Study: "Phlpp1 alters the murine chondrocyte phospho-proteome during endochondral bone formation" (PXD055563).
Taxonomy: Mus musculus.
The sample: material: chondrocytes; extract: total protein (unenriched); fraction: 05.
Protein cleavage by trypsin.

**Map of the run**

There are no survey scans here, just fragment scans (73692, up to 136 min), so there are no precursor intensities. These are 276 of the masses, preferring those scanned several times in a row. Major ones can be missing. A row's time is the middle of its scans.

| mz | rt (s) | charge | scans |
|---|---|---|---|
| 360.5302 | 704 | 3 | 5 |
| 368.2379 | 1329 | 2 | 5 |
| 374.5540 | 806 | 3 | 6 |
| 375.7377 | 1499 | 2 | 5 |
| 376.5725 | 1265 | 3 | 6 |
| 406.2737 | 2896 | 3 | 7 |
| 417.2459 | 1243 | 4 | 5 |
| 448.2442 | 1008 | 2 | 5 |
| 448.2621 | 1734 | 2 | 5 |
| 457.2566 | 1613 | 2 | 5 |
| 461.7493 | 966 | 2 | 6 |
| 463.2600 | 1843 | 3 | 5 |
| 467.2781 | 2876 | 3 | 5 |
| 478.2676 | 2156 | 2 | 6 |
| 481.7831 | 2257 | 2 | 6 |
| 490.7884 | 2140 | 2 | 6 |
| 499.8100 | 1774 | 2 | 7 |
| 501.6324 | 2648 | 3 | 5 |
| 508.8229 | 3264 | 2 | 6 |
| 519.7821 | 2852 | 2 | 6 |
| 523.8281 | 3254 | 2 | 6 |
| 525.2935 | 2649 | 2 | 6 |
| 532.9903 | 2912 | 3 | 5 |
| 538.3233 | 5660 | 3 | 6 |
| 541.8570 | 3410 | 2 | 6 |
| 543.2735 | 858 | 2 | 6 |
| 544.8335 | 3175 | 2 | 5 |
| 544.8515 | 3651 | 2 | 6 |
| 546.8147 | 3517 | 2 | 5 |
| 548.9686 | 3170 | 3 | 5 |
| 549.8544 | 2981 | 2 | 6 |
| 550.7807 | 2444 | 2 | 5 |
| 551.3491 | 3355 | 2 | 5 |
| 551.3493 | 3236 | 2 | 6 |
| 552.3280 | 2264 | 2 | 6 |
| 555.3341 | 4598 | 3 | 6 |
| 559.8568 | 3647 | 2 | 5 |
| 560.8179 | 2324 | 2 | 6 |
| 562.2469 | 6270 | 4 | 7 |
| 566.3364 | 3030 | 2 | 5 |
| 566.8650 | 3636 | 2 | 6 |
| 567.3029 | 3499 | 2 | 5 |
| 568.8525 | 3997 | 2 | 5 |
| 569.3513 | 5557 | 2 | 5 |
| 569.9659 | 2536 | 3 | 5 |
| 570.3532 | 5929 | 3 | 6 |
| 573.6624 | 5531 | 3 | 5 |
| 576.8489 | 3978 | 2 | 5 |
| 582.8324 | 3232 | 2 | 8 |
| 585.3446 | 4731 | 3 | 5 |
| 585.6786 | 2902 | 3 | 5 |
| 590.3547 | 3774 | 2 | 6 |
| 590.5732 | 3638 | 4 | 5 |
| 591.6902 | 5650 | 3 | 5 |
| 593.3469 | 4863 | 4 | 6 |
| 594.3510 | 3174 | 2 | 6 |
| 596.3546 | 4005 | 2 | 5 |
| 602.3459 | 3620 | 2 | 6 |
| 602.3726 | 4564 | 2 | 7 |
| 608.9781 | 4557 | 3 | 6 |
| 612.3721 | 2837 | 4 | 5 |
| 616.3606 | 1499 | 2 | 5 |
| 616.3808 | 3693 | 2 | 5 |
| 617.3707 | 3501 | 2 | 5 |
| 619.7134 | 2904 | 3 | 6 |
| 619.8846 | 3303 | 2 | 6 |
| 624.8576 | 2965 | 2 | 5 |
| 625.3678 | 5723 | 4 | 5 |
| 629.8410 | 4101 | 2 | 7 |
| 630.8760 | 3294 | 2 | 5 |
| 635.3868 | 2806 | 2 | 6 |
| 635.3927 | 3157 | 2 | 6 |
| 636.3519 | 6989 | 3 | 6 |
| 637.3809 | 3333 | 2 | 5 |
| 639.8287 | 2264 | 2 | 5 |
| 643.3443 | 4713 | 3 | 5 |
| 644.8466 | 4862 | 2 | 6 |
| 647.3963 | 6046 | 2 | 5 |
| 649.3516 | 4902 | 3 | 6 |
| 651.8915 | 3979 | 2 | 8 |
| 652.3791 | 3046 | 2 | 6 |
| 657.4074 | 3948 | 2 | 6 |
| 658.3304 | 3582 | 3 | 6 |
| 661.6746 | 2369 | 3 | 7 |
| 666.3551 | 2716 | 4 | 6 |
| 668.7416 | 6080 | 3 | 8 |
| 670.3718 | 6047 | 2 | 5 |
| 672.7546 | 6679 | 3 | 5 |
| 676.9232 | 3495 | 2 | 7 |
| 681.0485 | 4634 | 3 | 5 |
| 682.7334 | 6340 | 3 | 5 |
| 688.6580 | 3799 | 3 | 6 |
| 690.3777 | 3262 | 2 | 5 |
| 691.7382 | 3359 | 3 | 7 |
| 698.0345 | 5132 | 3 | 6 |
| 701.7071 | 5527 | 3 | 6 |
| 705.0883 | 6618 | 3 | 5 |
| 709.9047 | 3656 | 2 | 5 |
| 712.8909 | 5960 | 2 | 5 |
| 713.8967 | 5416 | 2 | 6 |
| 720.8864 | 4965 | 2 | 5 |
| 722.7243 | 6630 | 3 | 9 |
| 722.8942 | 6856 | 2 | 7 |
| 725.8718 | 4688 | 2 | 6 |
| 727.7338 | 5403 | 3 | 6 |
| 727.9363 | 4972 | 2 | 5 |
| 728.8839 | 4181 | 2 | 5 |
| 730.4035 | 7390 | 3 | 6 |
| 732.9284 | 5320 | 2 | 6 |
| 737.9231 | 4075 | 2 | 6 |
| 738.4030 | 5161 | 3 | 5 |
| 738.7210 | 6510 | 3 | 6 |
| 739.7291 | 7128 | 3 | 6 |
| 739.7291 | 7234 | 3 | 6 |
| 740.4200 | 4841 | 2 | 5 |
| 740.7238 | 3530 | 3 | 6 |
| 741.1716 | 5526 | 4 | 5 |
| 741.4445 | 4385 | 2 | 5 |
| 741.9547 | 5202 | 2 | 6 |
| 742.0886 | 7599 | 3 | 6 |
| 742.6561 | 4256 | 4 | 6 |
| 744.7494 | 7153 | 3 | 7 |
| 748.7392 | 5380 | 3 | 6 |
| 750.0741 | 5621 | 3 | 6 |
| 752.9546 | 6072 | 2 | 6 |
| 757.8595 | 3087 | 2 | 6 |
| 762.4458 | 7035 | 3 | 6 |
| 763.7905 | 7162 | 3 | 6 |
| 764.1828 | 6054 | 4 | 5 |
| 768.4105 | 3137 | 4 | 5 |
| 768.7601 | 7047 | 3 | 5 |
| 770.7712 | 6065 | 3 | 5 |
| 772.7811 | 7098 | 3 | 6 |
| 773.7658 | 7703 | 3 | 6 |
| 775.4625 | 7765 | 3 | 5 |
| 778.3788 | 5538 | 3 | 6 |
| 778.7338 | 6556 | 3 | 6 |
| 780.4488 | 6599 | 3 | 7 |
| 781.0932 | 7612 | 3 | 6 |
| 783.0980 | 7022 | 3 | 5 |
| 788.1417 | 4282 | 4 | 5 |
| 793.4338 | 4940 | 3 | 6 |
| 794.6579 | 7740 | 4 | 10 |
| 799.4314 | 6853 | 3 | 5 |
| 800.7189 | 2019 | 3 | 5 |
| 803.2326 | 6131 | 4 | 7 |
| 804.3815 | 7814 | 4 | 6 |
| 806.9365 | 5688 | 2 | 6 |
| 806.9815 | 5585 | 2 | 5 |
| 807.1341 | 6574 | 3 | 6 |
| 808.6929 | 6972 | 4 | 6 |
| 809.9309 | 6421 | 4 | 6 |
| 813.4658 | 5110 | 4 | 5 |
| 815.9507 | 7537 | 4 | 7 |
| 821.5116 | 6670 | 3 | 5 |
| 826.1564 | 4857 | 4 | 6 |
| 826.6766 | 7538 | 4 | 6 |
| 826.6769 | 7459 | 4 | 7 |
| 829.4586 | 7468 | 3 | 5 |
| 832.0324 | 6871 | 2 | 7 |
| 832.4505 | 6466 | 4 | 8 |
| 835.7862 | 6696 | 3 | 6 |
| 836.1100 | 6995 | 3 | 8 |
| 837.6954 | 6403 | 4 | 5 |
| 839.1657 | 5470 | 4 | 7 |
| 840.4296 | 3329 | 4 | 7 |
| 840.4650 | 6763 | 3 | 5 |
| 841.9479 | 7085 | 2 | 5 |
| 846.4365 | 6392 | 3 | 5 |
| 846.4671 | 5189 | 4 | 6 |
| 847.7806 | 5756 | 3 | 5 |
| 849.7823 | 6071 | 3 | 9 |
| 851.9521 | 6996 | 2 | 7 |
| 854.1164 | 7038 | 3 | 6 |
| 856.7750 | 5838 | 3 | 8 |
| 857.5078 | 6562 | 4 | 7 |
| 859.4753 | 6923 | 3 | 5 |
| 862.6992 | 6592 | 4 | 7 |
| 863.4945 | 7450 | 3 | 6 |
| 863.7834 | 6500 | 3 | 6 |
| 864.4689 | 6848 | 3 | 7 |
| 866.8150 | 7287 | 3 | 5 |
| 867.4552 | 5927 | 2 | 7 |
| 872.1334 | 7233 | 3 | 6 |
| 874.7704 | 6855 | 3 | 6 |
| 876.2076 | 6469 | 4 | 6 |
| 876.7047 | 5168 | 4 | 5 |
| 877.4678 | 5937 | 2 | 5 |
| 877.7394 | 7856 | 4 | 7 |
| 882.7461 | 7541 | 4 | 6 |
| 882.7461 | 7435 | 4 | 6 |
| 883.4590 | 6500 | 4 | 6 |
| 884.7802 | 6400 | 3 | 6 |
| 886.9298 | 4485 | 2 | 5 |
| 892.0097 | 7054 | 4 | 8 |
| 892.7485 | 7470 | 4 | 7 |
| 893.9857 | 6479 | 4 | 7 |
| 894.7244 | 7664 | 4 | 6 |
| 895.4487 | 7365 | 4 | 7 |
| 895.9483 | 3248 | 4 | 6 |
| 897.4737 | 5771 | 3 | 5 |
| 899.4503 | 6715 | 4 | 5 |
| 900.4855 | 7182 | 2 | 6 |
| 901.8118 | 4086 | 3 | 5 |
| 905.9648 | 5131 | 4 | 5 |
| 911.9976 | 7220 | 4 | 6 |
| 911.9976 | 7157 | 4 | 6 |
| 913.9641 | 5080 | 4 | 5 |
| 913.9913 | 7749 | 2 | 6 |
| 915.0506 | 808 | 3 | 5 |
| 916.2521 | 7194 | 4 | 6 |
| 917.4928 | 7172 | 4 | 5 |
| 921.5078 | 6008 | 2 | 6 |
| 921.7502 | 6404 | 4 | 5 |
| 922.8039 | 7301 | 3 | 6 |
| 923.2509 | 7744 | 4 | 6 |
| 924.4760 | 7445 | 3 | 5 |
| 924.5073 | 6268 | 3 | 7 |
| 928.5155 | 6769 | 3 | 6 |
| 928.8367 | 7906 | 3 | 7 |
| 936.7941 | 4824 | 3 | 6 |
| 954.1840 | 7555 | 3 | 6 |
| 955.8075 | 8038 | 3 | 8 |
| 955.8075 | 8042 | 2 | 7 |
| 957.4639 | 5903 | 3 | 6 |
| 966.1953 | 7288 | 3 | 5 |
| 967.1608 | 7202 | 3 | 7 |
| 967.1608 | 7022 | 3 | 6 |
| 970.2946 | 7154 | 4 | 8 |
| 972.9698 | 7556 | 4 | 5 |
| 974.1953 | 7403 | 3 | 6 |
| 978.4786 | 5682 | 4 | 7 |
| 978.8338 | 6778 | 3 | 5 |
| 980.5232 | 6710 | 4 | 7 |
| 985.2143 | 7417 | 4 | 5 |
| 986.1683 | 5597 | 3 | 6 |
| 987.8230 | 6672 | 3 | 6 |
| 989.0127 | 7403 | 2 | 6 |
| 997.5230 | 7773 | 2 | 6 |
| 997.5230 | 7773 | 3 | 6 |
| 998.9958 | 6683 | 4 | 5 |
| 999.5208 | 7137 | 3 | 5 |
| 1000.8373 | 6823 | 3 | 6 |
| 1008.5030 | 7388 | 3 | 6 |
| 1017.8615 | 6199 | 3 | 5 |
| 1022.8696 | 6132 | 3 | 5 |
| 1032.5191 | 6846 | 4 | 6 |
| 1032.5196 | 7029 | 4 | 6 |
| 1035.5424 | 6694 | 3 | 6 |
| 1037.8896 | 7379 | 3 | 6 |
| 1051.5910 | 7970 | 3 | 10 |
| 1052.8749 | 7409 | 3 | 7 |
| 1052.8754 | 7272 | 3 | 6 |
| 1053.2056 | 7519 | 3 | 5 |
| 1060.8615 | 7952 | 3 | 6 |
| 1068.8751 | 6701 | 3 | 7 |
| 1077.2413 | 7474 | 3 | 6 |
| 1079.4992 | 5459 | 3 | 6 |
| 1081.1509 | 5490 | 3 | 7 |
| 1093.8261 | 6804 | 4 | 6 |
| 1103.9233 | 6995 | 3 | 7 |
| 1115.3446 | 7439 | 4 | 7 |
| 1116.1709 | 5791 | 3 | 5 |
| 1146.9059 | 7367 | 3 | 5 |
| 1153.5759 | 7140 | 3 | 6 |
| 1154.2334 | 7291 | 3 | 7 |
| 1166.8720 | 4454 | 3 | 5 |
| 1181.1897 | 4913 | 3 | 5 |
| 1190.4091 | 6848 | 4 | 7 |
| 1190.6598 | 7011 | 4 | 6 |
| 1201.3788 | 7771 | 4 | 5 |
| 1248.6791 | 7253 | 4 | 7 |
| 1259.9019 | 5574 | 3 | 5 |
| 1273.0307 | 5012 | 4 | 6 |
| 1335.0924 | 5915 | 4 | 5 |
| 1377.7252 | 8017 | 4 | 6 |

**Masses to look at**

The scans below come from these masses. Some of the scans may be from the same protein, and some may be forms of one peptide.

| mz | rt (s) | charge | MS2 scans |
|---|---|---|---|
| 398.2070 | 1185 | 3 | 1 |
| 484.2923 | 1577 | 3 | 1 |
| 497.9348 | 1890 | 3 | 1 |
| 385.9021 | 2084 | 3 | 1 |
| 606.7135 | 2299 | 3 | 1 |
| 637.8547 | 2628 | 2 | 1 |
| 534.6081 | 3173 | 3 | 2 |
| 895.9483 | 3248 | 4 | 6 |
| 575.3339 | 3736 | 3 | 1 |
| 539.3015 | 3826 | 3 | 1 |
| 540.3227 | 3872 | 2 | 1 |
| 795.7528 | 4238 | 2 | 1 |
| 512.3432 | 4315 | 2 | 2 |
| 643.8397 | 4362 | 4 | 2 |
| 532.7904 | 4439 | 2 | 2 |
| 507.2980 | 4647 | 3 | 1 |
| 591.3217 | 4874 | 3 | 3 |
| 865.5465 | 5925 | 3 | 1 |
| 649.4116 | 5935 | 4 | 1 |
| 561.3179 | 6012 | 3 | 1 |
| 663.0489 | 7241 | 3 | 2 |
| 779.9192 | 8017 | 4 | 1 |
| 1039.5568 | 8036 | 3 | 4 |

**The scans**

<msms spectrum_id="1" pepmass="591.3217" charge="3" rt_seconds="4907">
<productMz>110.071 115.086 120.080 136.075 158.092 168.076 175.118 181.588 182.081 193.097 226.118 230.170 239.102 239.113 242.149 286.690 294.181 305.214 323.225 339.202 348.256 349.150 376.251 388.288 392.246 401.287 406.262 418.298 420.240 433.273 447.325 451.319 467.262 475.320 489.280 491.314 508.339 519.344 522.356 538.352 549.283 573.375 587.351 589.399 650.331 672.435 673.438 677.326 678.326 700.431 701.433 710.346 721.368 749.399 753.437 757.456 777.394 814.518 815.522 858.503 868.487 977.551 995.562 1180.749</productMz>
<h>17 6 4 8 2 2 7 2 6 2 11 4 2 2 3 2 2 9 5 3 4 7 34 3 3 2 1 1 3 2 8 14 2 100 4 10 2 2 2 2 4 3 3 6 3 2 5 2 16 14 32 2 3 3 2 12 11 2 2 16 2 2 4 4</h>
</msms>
Ranked matches:
  (tmtpro)-DEEVHTGLGELLR [0.99]
What each peak is: imm. H 110.07, y1-NH3 158.09, y1 175.12, y5²⁺ 294.18, intact tag 305.21, a1 392.25, y3 401.29, b1 420.24, y9-H2O²⁺ 489.28, b2 549.28, y5 587.35, a3 650.33, b10-H2O²⁺ 677.33, b3 678.33, y6 700.43, a4 749.40, y7 757.46, b4 777.39, y8 858.50, y9-H2O 977.55, y9 995.56

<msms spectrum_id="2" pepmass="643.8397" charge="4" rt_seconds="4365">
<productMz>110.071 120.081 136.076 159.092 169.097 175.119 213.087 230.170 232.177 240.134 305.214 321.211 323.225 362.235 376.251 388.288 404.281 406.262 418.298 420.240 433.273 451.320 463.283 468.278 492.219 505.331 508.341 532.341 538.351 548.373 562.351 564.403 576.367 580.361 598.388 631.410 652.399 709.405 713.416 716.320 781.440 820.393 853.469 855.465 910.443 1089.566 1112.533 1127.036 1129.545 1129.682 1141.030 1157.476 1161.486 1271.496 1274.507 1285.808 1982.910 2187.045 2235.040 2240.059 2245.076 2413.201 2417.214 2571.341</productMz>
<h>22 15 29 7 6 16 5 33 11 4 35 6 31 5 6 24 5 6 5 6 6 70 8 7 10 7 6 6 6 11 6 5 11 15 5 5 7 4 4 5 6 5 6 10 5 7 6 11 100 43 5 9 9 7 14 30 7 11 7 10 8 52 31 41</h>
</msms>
Ranked matches:
  (tmtpro)-TGLYNYYDDEK(tmtpro)EK(tmtpro) plus a sodium ion in place of a proton (+21.982 Da), site not determined [0.90]
What each peak is: imm. Y 136.08, intact tag 305.21, b1 406.26, y1 451.32, b2 463.28, a3 548.37, y2-H2O 562.35, b3 576.37, y2 580.36, b5 853.47

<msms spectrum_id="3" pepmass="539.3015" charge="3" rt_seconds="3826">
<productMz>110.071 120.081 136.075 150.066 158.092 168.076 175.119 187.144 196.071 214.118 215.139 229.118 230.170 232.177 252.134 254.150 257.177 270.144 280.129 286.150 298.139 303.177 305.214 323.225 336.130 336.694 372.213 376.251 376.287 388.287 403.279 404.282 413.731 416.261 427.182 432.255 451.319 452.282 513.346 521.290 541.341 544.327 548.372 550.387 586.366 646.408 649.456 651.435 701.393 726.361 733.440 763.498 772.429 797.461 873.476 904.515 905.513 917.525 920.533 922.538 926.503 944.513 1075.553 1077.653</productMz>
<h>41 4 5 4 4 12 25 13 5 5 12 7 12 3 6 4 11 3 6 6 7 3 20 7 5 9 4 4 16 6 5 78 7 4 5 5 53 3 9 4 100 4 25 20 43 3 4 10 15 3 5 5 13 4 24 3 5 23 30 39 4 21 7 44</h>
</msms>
Ranked matches:
  (tmtpro)-VHMATADGLIQR [0.99]
What each peak is: imm. H 110.07, y1-NH3 158.09, y1 175.12, y2-NH3 286.15, y2 303.18, intact tag 305.21, b3²⁺ 336.69, b4²⁺ 372.21, a1 376.29, b1 404.28, b5-H2O²⁺ 413.73, y3 416.26, a2 513.35, b2 541.34, y5 586.37, y6 701.39, y7 772.43, y8 873.48, y9-H2O 926.50, y9 944.51, y10 1075.55

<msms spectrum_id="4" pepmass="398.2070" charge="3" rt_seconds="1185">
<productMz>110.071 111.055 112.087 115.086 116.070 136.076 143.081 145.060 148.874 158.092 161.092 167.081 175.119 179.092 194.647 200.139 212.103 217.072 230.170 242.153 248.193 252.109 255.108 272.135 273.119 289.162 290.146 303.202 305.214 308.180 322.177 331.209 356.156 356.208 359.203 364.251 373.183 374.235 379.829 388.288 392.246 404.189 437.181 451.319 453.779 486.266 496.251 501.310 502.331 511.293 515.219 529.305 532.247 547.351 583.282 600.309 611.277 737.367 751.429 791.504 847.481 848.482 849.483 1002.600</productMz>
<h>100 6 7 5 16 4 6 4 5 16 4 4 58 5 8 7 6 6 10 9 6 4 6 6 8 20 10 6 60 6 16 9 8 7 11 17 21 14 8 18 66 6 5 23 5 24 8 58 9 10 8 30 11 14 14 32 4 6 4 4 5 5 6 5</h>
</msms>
Ranked matches:
  (tmtpro)-SHNLM(ox)DR [0.99]
What each peak is: imm. H 110.07, imm. R-NH3 112.09, y1-NH3 158.09, y1 175.12, internal-HN 252.11, y2-H2O 272.14, y2-NH3 273.12, y2 290.15, intact tag 305.21, b3²⁺ 322.18, a1 364.25, y3-CH4SO 373.18, b1 392.25, y3 437.18, y4-CH4SO 486.27, a2 501.31, b2-H2O 511.29, b2 529.31, y5-CH4SO 600.31, y6-CH4SO 737.37

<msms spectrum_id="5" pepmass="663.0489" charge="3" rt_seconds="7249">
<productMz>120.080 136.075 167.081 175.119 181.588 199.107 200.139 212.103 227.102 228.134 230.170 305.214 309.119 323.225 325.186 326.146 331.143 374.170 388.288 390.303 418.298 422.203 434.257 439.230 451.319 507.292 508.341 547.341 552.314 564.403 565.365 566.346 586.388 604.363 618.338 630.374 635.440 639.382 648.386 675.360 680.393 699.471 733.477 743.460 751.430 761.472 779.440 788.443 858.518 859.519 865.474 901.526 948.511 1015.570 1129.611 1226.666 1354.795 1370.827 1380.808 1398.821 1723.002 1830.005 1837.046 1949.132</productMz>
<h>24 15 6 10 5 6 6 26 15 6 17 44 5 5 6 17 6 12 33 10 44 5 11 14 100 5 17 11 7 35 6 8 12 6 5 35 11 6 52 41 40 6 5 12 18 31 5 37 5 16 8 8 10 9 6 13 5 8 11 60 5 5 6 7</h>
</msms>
Ranked matches:
  (tmtpro)-ELTIPNNLIGC(cam)IIGR [0.99]
What each peak is: y1 175.12, intact tag 305.21, internal-IPN 325.19, internal-PNN 326.15, internal-IGC(cam) 331.14, b1 434.26, internal-IPNN 439.23, b2 547.34, internal-PNNLI 552.31, y5 618.34, b3-H2O 630.37, b3 648.39, y6 675.36, a4 733.48, b4-H2O 743.46, b4 761.47, y7 788.44, b5 858.52, y8 901.53, y9 1015.57, y10 1129.61, y11 1226.67

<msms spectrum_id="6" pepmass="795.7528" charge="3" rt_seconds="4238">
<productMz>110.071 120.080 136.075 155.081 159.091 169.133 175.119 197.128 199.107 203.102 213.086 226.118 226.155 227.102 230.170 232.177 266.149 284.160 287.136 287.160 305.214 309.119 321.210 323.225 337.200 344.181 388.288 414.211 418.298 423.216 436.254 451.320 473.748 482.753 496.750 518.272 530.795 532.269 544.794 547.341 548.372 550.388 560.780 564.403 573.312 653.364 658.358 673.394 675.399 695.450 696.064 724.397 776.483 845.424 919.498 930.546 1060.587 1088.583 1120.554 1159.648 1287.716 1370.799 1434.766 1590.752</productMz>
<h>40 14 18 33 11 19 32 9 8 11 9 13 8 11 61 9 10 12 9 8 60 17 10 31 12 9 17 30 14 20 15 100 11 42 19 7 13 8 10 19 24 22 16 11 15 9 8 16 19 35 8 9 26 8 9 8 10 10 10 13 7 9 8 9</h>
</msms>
Ranked matches:
  (tmtpro)-MHGGTGFAGIDSSSPEVK(tmtpro) [0.99]
What each peak is: imm. H 110.07, imm. F 120.08, b2²⁺ 287.16, intact tag 305.21, b4²⁺ 344.18, b6-H2O²⁺ 414.21, b6²⁺ 423.22, b1 436.25, y1 451.32, b7²⁺ 496.75, b8²⁺ 532.27, y2 550.39, b9²⁺ 560.78, b2 573.31, y4 776.48, b6 845.42, b9 1120.55

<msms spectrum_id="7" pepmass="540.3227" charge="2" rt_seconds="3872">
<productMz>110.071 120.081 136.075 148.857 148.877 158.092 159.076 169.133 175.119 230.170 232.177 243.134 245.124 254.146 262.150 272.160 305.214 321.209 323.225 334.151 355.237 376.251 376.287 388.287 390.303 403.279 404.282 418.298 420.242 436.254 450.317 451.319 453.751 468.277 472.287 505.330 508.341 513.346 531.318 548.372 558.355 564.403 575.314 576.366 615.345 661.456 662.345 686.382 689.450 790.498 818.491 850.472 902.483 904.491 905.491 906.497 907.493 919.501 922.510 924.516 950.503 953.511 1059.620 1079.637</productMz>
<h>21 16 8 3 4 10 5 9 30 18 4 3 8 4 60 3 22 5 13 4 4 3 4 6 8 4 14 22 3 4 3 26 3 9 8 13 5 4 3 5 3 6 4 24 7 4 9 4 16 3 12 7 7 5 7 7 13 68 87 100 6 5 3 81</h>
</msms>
Ranked matches:
  (tmtpro)-LSALESR [0.90]
  (tmtpro)-ISALESR [0.05]
What each peak is, taking the likeliest candidate: y1-NH3 158.09, y1 175.12, y2-NH3 245.12, y2 262.15, internal-SAL 272.16, intact tag 305.21, a1 390.30, b1 418.30, b2 505.33, precursor-H2O²⁺ 531.32, a3 548.37, b3-H2O 558.36, y5 575.31, b3 576.37, a4 661.46, y6 662.35, b4 689.45, a5 790.50, b5 818.49, precursor 1079.64

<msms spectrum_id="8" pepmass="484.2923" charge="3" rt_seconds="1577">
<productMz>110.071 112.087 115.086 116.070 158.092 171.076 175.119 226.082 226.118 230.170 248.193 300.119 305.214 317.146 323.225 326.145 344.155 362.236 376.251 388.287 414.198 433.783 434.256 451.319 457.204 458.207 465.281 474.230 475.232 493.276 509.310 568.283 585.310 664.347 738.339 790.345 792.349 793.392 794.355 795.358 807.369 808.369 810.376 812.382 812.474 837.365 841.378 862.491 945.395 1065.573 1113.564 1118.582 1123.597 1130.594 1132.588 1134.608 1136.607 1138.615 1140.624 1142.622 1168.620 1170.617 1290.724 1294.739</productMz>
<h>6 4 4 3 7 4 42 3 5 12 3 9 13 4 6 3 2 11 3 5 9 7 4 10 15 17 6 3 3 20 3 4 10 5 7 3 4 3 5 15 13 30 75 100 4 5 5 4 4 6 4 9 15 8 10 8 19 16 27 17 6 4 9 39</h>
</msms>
Ranked matches:
  (tmtpro)-EK(tmtpro)PQGQR [0.85]
What each peak is: imm. R-NH3 112.09, y1-NH3 158.09, y1 175.12, intact tag 305.21, b2²⁺ 433.78, b1 434.26, y6²⁺ 509.31, y5-NH3 568.28, y5 585.31

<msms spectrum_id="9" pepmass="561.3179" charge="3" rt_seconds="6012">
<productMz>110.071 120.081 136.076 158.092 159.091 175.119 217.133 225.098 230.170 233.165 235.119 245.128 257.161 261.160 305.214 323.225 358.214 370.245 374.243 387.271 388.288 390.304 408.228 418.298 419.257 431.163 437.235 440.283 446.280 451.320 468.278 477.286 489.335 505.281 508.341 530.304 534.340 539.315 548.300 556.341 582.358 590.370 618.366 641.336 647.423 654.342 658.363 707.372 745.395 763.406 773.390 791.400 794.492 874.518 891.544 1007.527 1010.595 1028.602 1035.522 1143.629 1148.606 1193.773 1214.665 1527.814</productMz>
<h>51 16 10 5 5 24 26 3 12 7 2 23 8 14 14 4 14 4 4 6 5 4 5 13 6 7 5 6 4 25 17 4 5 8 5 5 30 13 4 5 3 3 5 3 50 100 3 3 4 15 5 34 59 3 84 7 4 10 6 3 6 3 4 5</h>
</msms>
Ranked matches:
  (tmtpro)-YADHPFIFLVR [0.99]
What each peak is: imm. H 110.07, imm. F 120.08, imm. Y 136.08, y1-NH3 158.09, y1 175.12, internal-PF-CO 217.13, internal-FI-CO 233.17, internal-HP 235.12, internal-PF 245.13, y2-NH3 257.16, internal-FI 261.16, intact tag 305.21, internal-PFI 358.21, y3-NH3 370.25, internal-IFL 374.24, y3 387.27, internal-FIF 408.23, a1 440.28, y7²⁺ 446.28, b1 468.28, internal-PFIF 505.28, y4 534.34, b2 539.32, internal-PFIFL 618.37, y5 647.42, b3 654.34, a4 763.41, b4-H2O 773.39, b4 791.40, y6 794.49, y7-NH3 874.52, y7 891.54, a6 1007.53, y8 1028.60, b6 1035.52, y9 1143.63, b7 1148.61, y10 1214.67

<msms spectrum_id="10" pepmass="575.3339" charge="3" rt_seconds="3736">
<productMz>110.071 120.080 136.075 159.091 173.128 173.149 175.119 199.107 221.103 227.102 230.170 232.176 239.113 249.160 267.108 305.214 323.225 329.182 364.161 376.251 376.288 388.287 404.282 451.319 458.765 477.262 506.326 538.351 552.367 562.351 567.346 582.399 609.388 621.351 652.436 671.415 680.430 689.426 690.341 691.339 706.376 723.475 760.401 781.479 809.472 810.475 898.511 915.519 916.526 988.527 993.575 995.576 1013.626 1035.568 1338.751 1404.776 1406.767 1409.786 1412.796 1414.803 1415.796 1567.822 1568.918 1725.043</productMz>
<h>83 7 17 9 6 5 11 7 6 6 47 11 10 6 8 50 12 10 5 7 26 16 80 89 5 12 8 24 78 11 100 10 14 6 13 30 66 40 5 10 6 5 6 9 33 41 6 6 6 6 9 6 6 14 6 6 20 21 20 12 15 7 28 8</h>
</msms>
Ranked matches:
  (tmtpro)-VYLEPEHTK(tmtpro) [0.99]
What each peak is: imm. H 110.07, imm. Y 136.08, internal-EP-CO 199.11, internal-HT-H2O 221.10, internal-EP 227.10, internal-HT 239.11, internal-EH 267.11, intact tag 305.21, internal-PEH 364.16, a1 376.29, b1 404.28, y1 451.32, y2 552.37, b2 567.35, a3 652.44, y3-H2O 671.42, b3 680.43, y3 689.43, a4 781.48, b4 809.47, y5 915.52, y5 M+1 916.53, b6 1035.57

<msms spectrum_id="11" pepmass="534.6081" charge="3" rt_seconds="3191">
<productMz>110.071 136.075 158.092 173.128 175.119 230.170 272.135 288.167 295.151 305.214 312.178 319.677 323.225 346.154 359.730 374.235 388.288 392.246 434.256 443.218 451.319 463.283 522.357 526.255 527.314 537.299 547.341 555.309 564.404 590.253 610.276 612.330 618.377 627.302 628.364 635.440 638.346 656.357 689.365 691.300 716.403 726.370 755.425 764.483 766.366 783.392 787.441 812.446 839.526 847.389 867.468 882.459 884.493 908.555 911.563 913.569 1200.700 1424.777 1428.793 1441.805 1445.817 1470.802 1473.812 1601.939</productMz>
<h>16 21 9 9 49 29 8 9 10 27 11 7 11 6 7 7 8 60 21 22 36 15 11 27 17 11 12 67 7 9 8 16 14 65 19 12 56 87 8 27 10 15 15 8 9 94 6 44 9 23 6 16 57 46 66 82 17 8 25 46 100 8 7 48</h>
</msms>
Ranked matches:
  (tmtpro)-SYTVGVTM(ox)MHR [0.95]
What each peak is: imm. H 110.07, imm. Y 136.08, y1-NH3 158.09, y1 175.12, y2-NH3 295.15, intact tag 305.21, y2 312.18, y5²⁺ 346.15, b1 392.25, y3 443.22, y4-CH4SO 526.26, a2 527.31, b2-H2O 537.30, b2 555.31, y4 590.25, y5-CH4SO 627.30, a3 628.36, b3-H2O 638.35, b3 656.36, y5 691.30, y6-CH4SO 726.37, b4 755.43, y7-CH4SO 783.39, b5 812.45, y7 847.39, y8-CH4SO 882.46

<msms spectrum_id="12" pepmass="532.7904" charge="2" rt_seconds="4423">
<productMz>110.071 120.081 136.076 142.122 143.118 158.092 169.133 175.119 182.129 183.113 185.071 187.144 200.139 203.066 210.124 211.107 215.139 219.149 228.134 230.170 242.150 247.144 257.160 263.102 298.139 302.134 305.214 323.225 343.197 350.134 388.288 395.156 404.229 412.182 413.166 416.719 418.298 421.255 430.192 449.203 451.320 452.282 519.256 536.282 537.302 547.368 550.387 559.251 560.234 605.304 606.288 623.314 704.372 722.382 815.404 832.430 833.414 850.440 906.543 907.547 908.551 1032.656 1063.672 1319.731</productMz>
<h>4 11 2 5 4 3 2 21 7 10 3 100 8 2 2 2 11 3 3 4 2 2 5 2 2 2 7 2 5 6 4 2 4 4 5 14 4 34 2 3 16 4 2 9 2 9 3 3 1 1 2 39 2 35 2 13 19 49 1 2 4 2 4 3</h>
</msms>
Ranked matches: unassigned

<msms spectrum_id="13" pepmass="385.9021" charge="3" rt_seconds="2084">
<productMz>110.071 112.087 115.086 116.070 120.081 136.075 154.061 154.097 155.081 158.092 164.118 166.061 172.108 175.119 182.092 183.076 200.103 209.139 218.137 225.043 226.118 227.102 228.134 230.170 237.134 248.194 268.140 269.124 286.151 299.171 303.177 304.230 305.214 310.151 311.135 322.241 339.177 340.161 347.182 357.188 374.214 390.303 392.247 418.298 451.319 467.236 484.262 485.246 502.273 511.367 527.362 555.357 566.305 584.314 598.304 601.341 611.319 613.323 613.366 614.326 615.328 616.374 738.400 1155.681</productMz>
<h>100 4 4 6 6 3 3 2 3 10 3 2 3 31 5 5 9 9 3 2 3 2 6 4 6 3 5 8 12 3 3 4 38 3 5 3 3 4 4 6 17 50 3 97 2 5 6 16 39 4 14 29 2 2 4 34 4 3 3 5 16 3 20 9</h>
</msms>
Ranked matches:
  (tmtpro)-IHVQAQR [0.99]
What each peak is: imm. H 110.07, imm. R-NH3 112.09, y1-NH3 158.09, internal-QA-CO 172.11, y1 175.12, internal-QA 200.10, internal-HV-CO 209.14, internal-VQ 228.13, internal-HV 237.13, y2-NH3 286.15, internal-VQA 299.17, y2 303.18, intact tag 305.21, y3-NH3 357.19, y3 374.21, a1 390.30, b1 418.30, y4-H2O 484.26, y4-NH3 485.25, y4 502.27, a2 527.36, b2 555.36, y5-NH3 584.31, y5 601.34, y6 738.40

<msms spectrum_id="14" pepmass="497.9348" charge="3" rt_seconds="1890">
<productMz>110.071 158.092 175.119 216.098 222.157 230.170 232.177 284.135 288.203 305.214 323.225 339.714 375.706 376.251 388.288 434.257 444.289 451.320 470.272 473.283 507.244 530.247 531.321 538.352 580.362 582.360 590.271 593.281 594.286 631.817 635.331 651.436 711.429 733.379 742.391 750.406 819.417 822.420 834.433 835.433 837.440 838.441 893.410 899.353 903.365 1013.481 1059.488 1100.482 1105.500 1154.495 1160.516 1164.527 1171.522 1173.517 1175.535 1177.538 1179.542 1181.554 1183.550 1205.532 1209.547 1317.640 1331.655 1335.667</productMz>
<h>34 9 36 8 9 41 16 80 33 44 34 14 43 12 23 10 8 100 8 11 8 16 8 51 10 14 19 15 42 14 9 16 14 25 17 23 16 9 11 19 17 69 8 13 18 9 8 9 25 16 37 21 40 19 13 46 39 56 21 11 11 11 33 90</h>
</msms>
Ranked matches:
  (tmtpro)-RSSDC(cam)MK(tmtpro) [0.95]
What each peak is: intact tag 305.21, b4²⁺ 375.71, y1 451.32, y6-H2O²⁺ 507.24, b2-NH3 531.32, y2 582.36, b4-NH3 733.38, y3 742.39, b4 750.41, b5-NH3 893.41

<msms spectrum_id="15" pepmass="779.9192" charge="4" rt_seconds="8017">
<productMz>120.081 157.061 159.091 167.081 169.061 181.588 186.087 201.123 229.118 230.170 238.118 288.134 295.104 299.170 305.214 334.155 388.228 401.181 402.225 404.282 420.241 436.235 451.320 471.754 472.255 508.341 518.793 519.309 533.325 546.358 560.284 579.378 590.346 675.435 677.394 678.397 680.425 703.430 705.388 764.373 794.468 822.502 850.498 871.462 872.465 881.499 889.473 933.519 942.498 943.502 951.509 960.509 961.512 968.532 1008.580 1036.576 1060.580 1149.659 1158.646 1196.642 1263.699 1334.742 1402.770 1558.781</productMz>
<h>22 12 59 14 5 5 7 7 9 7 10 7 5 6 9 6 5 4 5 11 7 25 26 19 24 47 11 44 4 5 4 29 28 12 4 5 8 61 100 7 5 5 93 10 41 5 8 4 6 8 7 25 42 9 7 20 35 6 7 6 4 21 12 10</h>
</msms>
Ranked matches:
  (tmtpro)-DLGIFWLNAAETWVDISSNTAGK(tmtpro) [0.99]
What each peak is: imm. F 120.08, imm. W 159.09, internal-NA 186.09, internal-IS 201.12, internal-DI 229.12, internal-TW 288.13, internal-LNA 299.17, intact tag 305.21, internal-FW 334.16, internal-WVD 401.18, b1 420.24, y1 451.32, y2 508.34, b2 533.33, y3 579.38, b3 590.35, a4 675.44, y4 680.43, b4 703.43, y5 794.47, a5 822.50, b5 850.50, y6 881.50, y7-NH3 951.51, y7 968.53, a6 1008.58, b6 1036.58, b7 1149.66, y9 1196.64, b8 1263.70, b9 1334.74

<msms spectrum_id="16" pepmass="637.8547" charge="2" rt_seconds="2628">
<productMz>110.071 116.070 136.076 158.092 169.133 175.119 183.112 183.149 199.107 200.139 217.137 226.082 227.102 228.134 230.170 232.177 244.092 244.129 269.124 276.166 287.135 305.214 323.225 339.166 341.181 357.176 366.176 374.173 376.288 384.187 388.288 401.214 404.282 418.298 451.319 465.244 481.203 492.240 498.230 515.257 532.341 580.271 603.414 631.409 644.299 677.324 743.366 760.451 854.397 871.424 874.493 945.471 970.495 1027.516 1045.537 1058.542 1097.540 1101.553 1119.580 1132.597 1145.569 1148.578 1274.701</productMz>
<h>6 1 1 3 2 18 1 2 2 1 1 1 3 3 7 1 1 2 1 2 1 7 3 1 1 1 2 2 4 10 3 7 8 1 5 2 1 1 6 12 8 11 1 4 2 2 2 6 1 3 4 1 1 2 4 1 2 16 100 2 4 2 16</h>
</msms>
Ranked matches:
  (tmtpro)-VQVENPER [0.99]
What each peak is: y1-NH3 158.09, y1 175.12, y2-NH3 287.14, intact tag 305.21, internal-QVE-H2O 339.17, internal-QVE 357.18, a1 376.29, y3-NH3 384.19, y3 401.21, b1 404.28, y4-NH3 498.23, y4 515.26, b2 532.34, a3 603.41, b3 631.41, y5 644.30, y6 743.37, b4 760.45, y7-NH3 854.40, y7 871.42, b5 874.49, precursor 1274.70

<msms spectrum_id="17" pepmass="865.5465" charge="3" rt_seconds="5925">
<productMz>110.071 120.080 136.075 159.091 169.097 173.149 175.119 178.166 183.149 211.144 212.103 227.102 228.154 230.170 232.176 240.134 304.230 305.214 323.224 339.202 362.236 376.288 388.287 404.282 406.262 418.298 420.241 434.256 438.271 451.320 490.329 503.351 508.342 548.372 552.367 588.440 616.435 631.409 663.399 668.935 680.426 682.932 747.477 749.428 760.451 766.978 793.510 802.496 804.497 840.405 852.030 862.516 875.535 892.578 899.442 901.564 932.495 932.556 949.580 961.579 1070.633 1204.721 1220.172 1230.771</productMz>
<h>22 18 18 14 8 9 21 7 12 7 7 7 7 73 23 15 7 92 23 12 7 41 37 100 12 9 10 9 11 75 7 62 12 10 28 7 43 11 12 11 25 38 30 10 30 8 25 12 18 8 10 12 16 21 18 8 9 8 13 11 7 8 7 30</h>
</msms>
Ranked matches:
  (tmtpro)-VVIMGAGK(tmtpro)PAAVVLQTK(tmtpro) [0.99]
What each peak is: internal-PA 169.10, internal-PAA 240.13, intact tag 305.21, internal-PAAV 339.20, a1 376.29, b1 404.28, internal-PAAVV 438.27, y1 451.32, internal-GK(tmtpro) 490.33, b2 503.35, y2 552.37, a3 588.44, b3 616.44, y3-NH3 663.40, y3 680.43, b8²⁺ 682.93, b4 747.48, b10²⁺ 766.98, y4 793.51, b11²⁺ 802.50, b5 804.50, b12²⁺ 852.03, b6 875.54, y5 892.58, b13²⁺ 901.56, b7 932.56, y9 1230.77

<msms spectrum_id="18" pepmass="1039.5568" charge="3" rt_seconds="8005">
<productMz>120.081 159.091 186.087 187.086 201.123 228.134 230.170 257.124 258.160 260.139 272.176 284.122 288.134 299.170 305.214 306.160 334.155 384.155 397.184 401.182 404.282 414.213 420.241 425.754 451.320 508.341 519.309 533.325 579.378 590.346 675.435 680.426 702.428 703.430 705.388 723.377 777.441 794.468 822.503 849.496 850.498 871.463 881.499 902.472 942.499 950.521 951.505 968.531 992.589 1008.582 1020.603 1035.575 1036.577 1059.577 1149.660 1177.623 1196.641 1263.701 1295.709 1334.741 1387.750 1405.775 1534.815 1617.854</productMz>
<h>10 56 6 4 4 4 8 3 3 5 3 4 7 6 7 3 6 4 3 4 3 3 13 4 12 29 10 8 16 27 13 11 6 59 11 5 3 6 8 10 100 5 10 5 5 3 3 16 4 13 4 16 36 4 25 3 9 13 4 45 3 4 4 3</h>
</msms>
Same neutral mass as scan 15, in a different charge state and at about the same time. Shared peaks include that scan's y1, y2, y3, y4, y5, y6, y7 and y9.
Ranked matches:
  (tmtpro)-DLGIFWLNAAETWVDISSNTAGK(tmtpro) [0.99]
What each peak is: imm. F 120.08, imm. W 159.09, internal-NA 186.09, internal-IS 201.12, internal-LN 228.13, internal-NAA 257.12, internal-TW-CO 260.14, internal-TW 288.13, internal-LNA 299.17, intact tag 305.21, internal-FW-CO 306.16, internal-FW 334.16, internal-WVD 401.18, internal-WLN 414.21, b1 420.24, y1 451.32, y2 508.34, b2 533.33, y3 579.38, b3 590.35, a4 675.44, y4 680.43, b4 703.43, y5-NH3 777.44, y5 794.47, a5 822.50, b5 850.50, y6 881.50, y7-H2O 950.52, y7-NH3 951.51, y7 968.53, a6 1008.58, b6 1036.58, b7 1149.66, y9 1196.64, b8 1263.70, y10 1295.71, b9 1334.74, b10 1405.78, b11 1534.82, b12-H2O 1617.85

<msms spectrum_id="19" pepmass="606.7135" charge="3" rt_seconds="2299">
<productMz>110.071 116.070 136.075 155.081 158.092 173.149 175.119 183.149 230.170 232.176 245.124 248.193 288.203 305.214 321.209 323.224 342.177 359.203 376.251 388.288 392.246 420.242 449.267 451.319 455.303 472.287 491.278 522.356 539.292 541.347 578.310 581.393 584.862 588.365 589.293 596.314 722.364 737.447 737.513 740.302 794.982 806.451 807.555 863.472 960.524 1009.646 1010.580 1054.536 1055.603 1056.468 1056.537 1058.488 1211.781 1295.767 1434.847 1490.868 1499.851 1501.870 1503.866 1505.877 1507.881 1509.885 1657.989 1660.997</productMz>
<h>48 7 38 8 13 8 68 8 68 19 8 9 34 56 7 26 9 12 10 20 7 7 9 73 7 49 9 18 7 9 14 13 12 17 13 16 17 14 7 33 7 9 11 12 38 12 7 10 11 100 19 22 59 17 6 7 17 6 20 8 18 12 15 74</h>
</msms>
Ranked matches:
  (tmtpro)-K(tmtpro)ATTASQAK(tmtpro) [0.90]
What each peak is: intact tag 305.21, y1 451.32, b3²⁺ 455.30, y2 522.36, b5²⁺ 541.35, b6²⁺ 584.86, y4 737.45, b1 737.51, y7 1010.58

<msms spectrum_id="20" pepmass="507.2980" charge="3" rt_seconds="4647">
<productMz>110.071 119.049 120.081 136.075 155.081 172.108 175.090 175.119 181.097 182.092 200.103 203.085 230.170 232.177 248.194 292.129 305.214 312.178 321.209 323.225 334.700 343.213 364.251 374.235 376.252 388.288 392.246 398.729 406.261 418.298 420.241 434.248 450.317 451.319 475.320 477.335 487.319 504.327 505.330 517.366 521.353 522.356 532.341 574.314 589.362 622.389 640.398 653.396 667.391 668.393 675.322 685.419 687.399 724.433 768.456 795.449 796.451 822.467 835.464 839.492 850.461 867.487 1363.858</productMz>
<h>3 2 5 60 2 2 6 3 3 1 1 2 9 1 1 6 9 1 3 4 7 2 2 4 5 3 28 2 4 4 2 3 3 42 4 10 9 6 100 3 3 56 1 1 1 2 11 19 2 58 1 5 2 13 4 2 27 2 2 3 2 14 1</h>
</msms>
Ranked matches:
  (tmtpro)-SLYQAMAK(tmtpro) [0.99]
What each peak is: imm. Y 136.08, internal-QA-CO 172.11, internal-AM-CO 175.09, internal-QA 200.10, internal-AM 203.09, internal-YQ 292.13, intact tag 305.21, a1 364.25, b1 392.25, y1 451.32, a2 477.34, b2-H2O 487.32, b2 505.33, y2 522.36, a3 640.40, y3 653.40, b3 668.39, y4 724.43, a4 768.46, b4 796.45, y5-NH3 835.46, a5 839.49, b5-NH3 850.46, b5 867.49

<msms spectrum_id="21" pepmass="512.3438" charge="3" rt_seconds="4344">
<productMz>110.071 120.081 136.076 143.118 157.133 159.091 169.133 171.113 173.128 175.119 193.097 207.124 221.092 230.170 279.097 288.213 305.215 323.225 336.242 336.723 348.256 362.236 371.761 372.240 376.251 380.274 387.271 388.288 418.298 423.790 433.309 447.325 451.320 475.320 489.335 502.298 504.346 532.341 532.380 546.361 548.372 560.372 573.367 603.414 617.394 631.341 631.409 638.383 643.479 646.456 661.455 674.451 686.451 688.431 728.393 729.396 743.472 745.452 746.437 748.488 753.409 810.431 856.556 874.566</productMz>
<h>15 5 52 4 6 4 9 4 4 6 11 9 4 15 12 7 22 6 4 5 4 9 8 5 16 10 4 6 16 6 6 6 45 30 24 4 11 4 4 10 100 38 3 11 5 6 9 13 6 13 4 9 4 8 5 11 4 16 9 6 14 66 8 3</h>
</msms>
Ranked matches:
  K(tmtpro)AVAISLPK(tmtpro) [0.65]
  (tmtpro)-KAVAISLPK(tmtpro) [0.30]
What each peak is, taking the likeliest candidate: intact tag 305.22, y1-H2O 433.31, y1 451.32, b2 504.35, y2 548.37, b3 603.41, a4 646.46, y3 661.46, b4 674.45, y4 748.49, b6-H2O 856.56, b6 874.57

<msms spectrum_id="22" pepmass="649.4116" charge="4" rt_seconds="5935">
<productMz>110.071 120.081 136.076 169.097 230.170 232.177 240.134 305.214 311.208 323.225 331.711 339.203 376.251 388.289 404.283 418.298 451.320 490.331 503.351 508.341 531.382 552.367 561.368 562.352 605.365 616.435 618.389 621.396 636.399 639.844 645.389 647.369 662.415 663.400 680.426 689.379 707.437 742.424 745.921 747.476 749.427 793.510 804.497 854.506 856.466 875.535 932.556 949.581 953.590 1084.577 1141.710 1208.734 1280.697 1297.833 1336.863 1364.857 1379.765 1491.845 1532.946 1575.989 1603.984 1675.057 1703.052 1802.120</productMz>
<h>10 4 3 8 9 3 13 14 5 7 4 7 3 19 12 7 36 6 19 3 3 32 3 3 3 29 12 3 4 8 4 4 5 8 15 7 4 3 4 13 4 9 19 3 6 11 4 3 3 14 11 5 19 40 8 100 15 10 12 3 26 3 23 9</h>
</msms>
Same neutral mass as scan 17, at another charge and at about the same time. Shared peaks include scan 17's b4, b5, b6, b7, y1, y2, y3 and y4.
Ranked matches:
  (tmtpro)-VVIMGAGK(tmtpro)PAAVVLQTK(tmtpro) [0.99]
What each peak is: internal-PA 169.10, internal-PAA 240.13, intact tag 305.21, y3-H2O²⁺ 331.71, internal-PAAV 339.20, b1 404.28, y1 451.32, internal-GK(tmtpro) 490.33, b2 503.35, y2 552.37, internal-AGK(tmtpro) 561.37, b3 616.44, internal-GAGK(tmtpro) 618.39, y3-H2O 662.42, y3-NH3 663.40, y3 680.43, b4 747.48, y4 793.51, b5 804.50, b6 875.54, b7 932.56, a8 1336.86, b8 1364.86, b10 1532.95, a11 1575.99, b11 1603.98, a12 1675.06, b12 1703.05, b13 1802.12

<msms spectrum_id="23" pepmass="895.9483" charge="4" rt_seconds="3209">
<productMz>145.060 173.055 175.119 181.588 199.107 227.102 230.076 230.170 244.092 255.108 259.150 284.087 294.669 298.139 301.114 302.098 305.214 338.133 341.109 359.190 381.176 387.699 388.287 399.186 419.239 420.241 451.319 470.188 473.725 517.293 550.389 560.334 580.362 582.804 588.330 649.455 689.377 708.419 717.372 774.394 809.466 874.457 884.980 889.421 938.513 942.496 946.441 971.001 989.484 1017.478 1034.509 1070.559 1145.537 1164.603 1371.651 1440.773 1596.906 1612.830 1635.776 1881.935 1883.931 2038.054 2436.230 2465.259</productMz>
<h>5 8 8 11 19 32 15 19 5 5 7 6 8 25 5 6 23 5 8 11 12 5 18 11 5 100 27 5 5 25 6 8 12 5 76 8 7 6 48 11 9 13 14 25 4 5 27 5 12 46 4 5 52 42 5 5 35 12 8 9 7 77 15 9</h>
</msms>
Ranked matches:
  (tmtpro)-DPAEGN(deam)GAQPEATPGDGDK(tmtpro)PEETQEK(tmtpro) [0.99]
What each peak is: internal-GN(deam)-CO 145.06, internal-GN(deam) 173.06, internal-TP 199.11, internal-PE 227.10, internal-GN(deam)G 230.08, internal-N(deam)GA 244.09, internal-EGN(deam)-H2O 284.09, internal-PAE 298.14, internal-GN(deam)GA 301.11, internal-EGN(deam) 302.10, intact tag 305.21, internal-PEAT 399.19, b1 420.24, y1 451.32, internal-PAEGN(deam) 470.19, b2 517.29, a3 560.33, y2 580.36, y7²⁺ 582.80, b3 588.33, a4 689.38, y3 708.42, b4 717.37, b5 774.39, y4 809.47, internal-PGDGDK(tmtpro) 874.46, y10²⁺ 884.98, b6 889.42, y5 938.51, y11²⁺ 942.50, b7 946.44, y12²⁺ 971.00, a8 989.48, b8 1017.48, b9 1145.54, y7 1164.60, y8 1596.91, y13 2038.05, y17 2436.23

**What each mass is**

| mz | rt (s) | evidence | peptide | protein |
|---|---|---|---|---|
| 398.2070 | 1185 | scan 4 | (tmtpro)-SHNLM(ox)DR | Zc3hav1 |
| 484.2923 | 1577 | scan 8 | (tmtpro)-EK(tmtpro)PQGQR | Eml4 |
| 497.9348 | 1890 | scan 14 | (tmtpro)-RSSDC(cam)MK(tmtpro) | Ganab |
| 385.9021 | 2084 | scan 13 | (tmtpro)-IHVQAQR | Slirp |
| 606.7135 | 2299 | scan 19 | (tmtpro)-K(tmtpro)ATTASQAK(tmtpro) | Serpinh1 |
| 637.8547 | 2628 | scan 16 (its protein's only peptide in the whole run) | (tmtpro)-VQVENPER | Trim35 (rests on one peptide) |
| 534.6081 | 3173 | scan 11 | (tmtpro)-SYTVGVTM(ox)MHR | Serpinh1 |
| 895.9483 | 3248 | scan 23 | (tmtpro)-DPAEGN(deam)GAQPEATPGDGDK(tmtpro)PEETQEK(tmtpro) | Ganab |
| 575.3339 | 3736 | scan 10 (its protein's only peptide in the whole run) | (tmtpro)-VYLEPEHTK(tmtpro) | Mob2 (rests on one peptide) |
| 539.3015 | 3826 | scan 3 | (tmtpro)-VHMATADGLIQR | Ganab |
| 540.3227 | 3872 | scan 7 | (tmtpro)-LSALESR | Eml4 (or a close relative) |
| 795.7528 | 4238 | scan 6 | (tmtpro)-MHGGTGFAGIDSSSPEVK(tmtpro) | Pcbp1 |
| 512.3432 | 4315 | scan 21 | K(tmtpro)AVAISLPK(tmtpro) (site uncertain) | Serpinh1 |
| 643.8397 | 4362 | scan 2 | (tmtpro)-TGLYNYYDDEK(tmtpro)EK(tmtpro) + a sodium ion in place of a proton (+21.982 Da) (site open) | Serpinh1 |
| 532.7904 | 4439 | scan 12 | unlabelled | - |
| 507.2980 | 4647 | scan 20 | (tmtpro)-SLYQAMAK(tmtpro) | Serpinh1 |
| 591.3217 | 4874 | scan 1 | (tmtpro)-DEEVHTGLGELLR | Serpinh1 |
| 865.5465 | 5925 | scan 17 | (tmtpro)-VVIMGAGK(tmtpro)PAAVVLQTK(tmtpro) | Ganab |
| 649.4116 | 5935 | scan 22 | (tmtpro)-VVIMGAGK(tmtpro)PAAVVLQTK(tmtpro) | Ganab |
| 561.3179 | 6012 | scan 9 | (tmtpro)-YADHPFIFLVR | Serpinh1 |
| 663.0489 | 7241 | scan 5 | (tmtpro)-ELTIPNNLIGC(cam)IIGR | Pcbp1 |
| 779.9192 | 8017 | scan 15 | (tmtpro)-DLGIFWLNAAETWVDISSNTAGK(tmtpro) | Ganab |
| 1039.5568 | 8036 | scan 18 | (tmtpro)-DLGIFWLNAAETWVDISSNTAGK(tmtpro) | Ganab |

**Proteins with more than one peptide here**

- Scans 1, 2, 9, 11, 19, 20 and 21: 7 peptides of Serpin H1 (Serpinh1, P19324). These scans cover residues 52-59, 85-93, 103-115, 228-251, 299-307 and 382-392 of its 417 residues.
- Scans 3, 14, 15, 17, 18, 22 and 23: 5 peptides of Neutral alpha-glucosidase AB (Ganab, Q8BHN3). These scans cover residues 192-217, 310-332, 579-590, 818-824 and 892-908 of its 944 residues.
- Scans 5 and 6: 2 peptides of Poly(rC)-binding protein 1 (Pcbp1, P60335). These scans cover residues 251-268 and 283-297 of its 356 residues.
- Scans 7 and 8: 2 peptides of Echinoderm microtubule-associated protein-like 4 (Eml4, Q3UMY5). These scans cover residues 24-30 and 120-126 of its 988 residues. 1 of the peptides could also come from a close relative.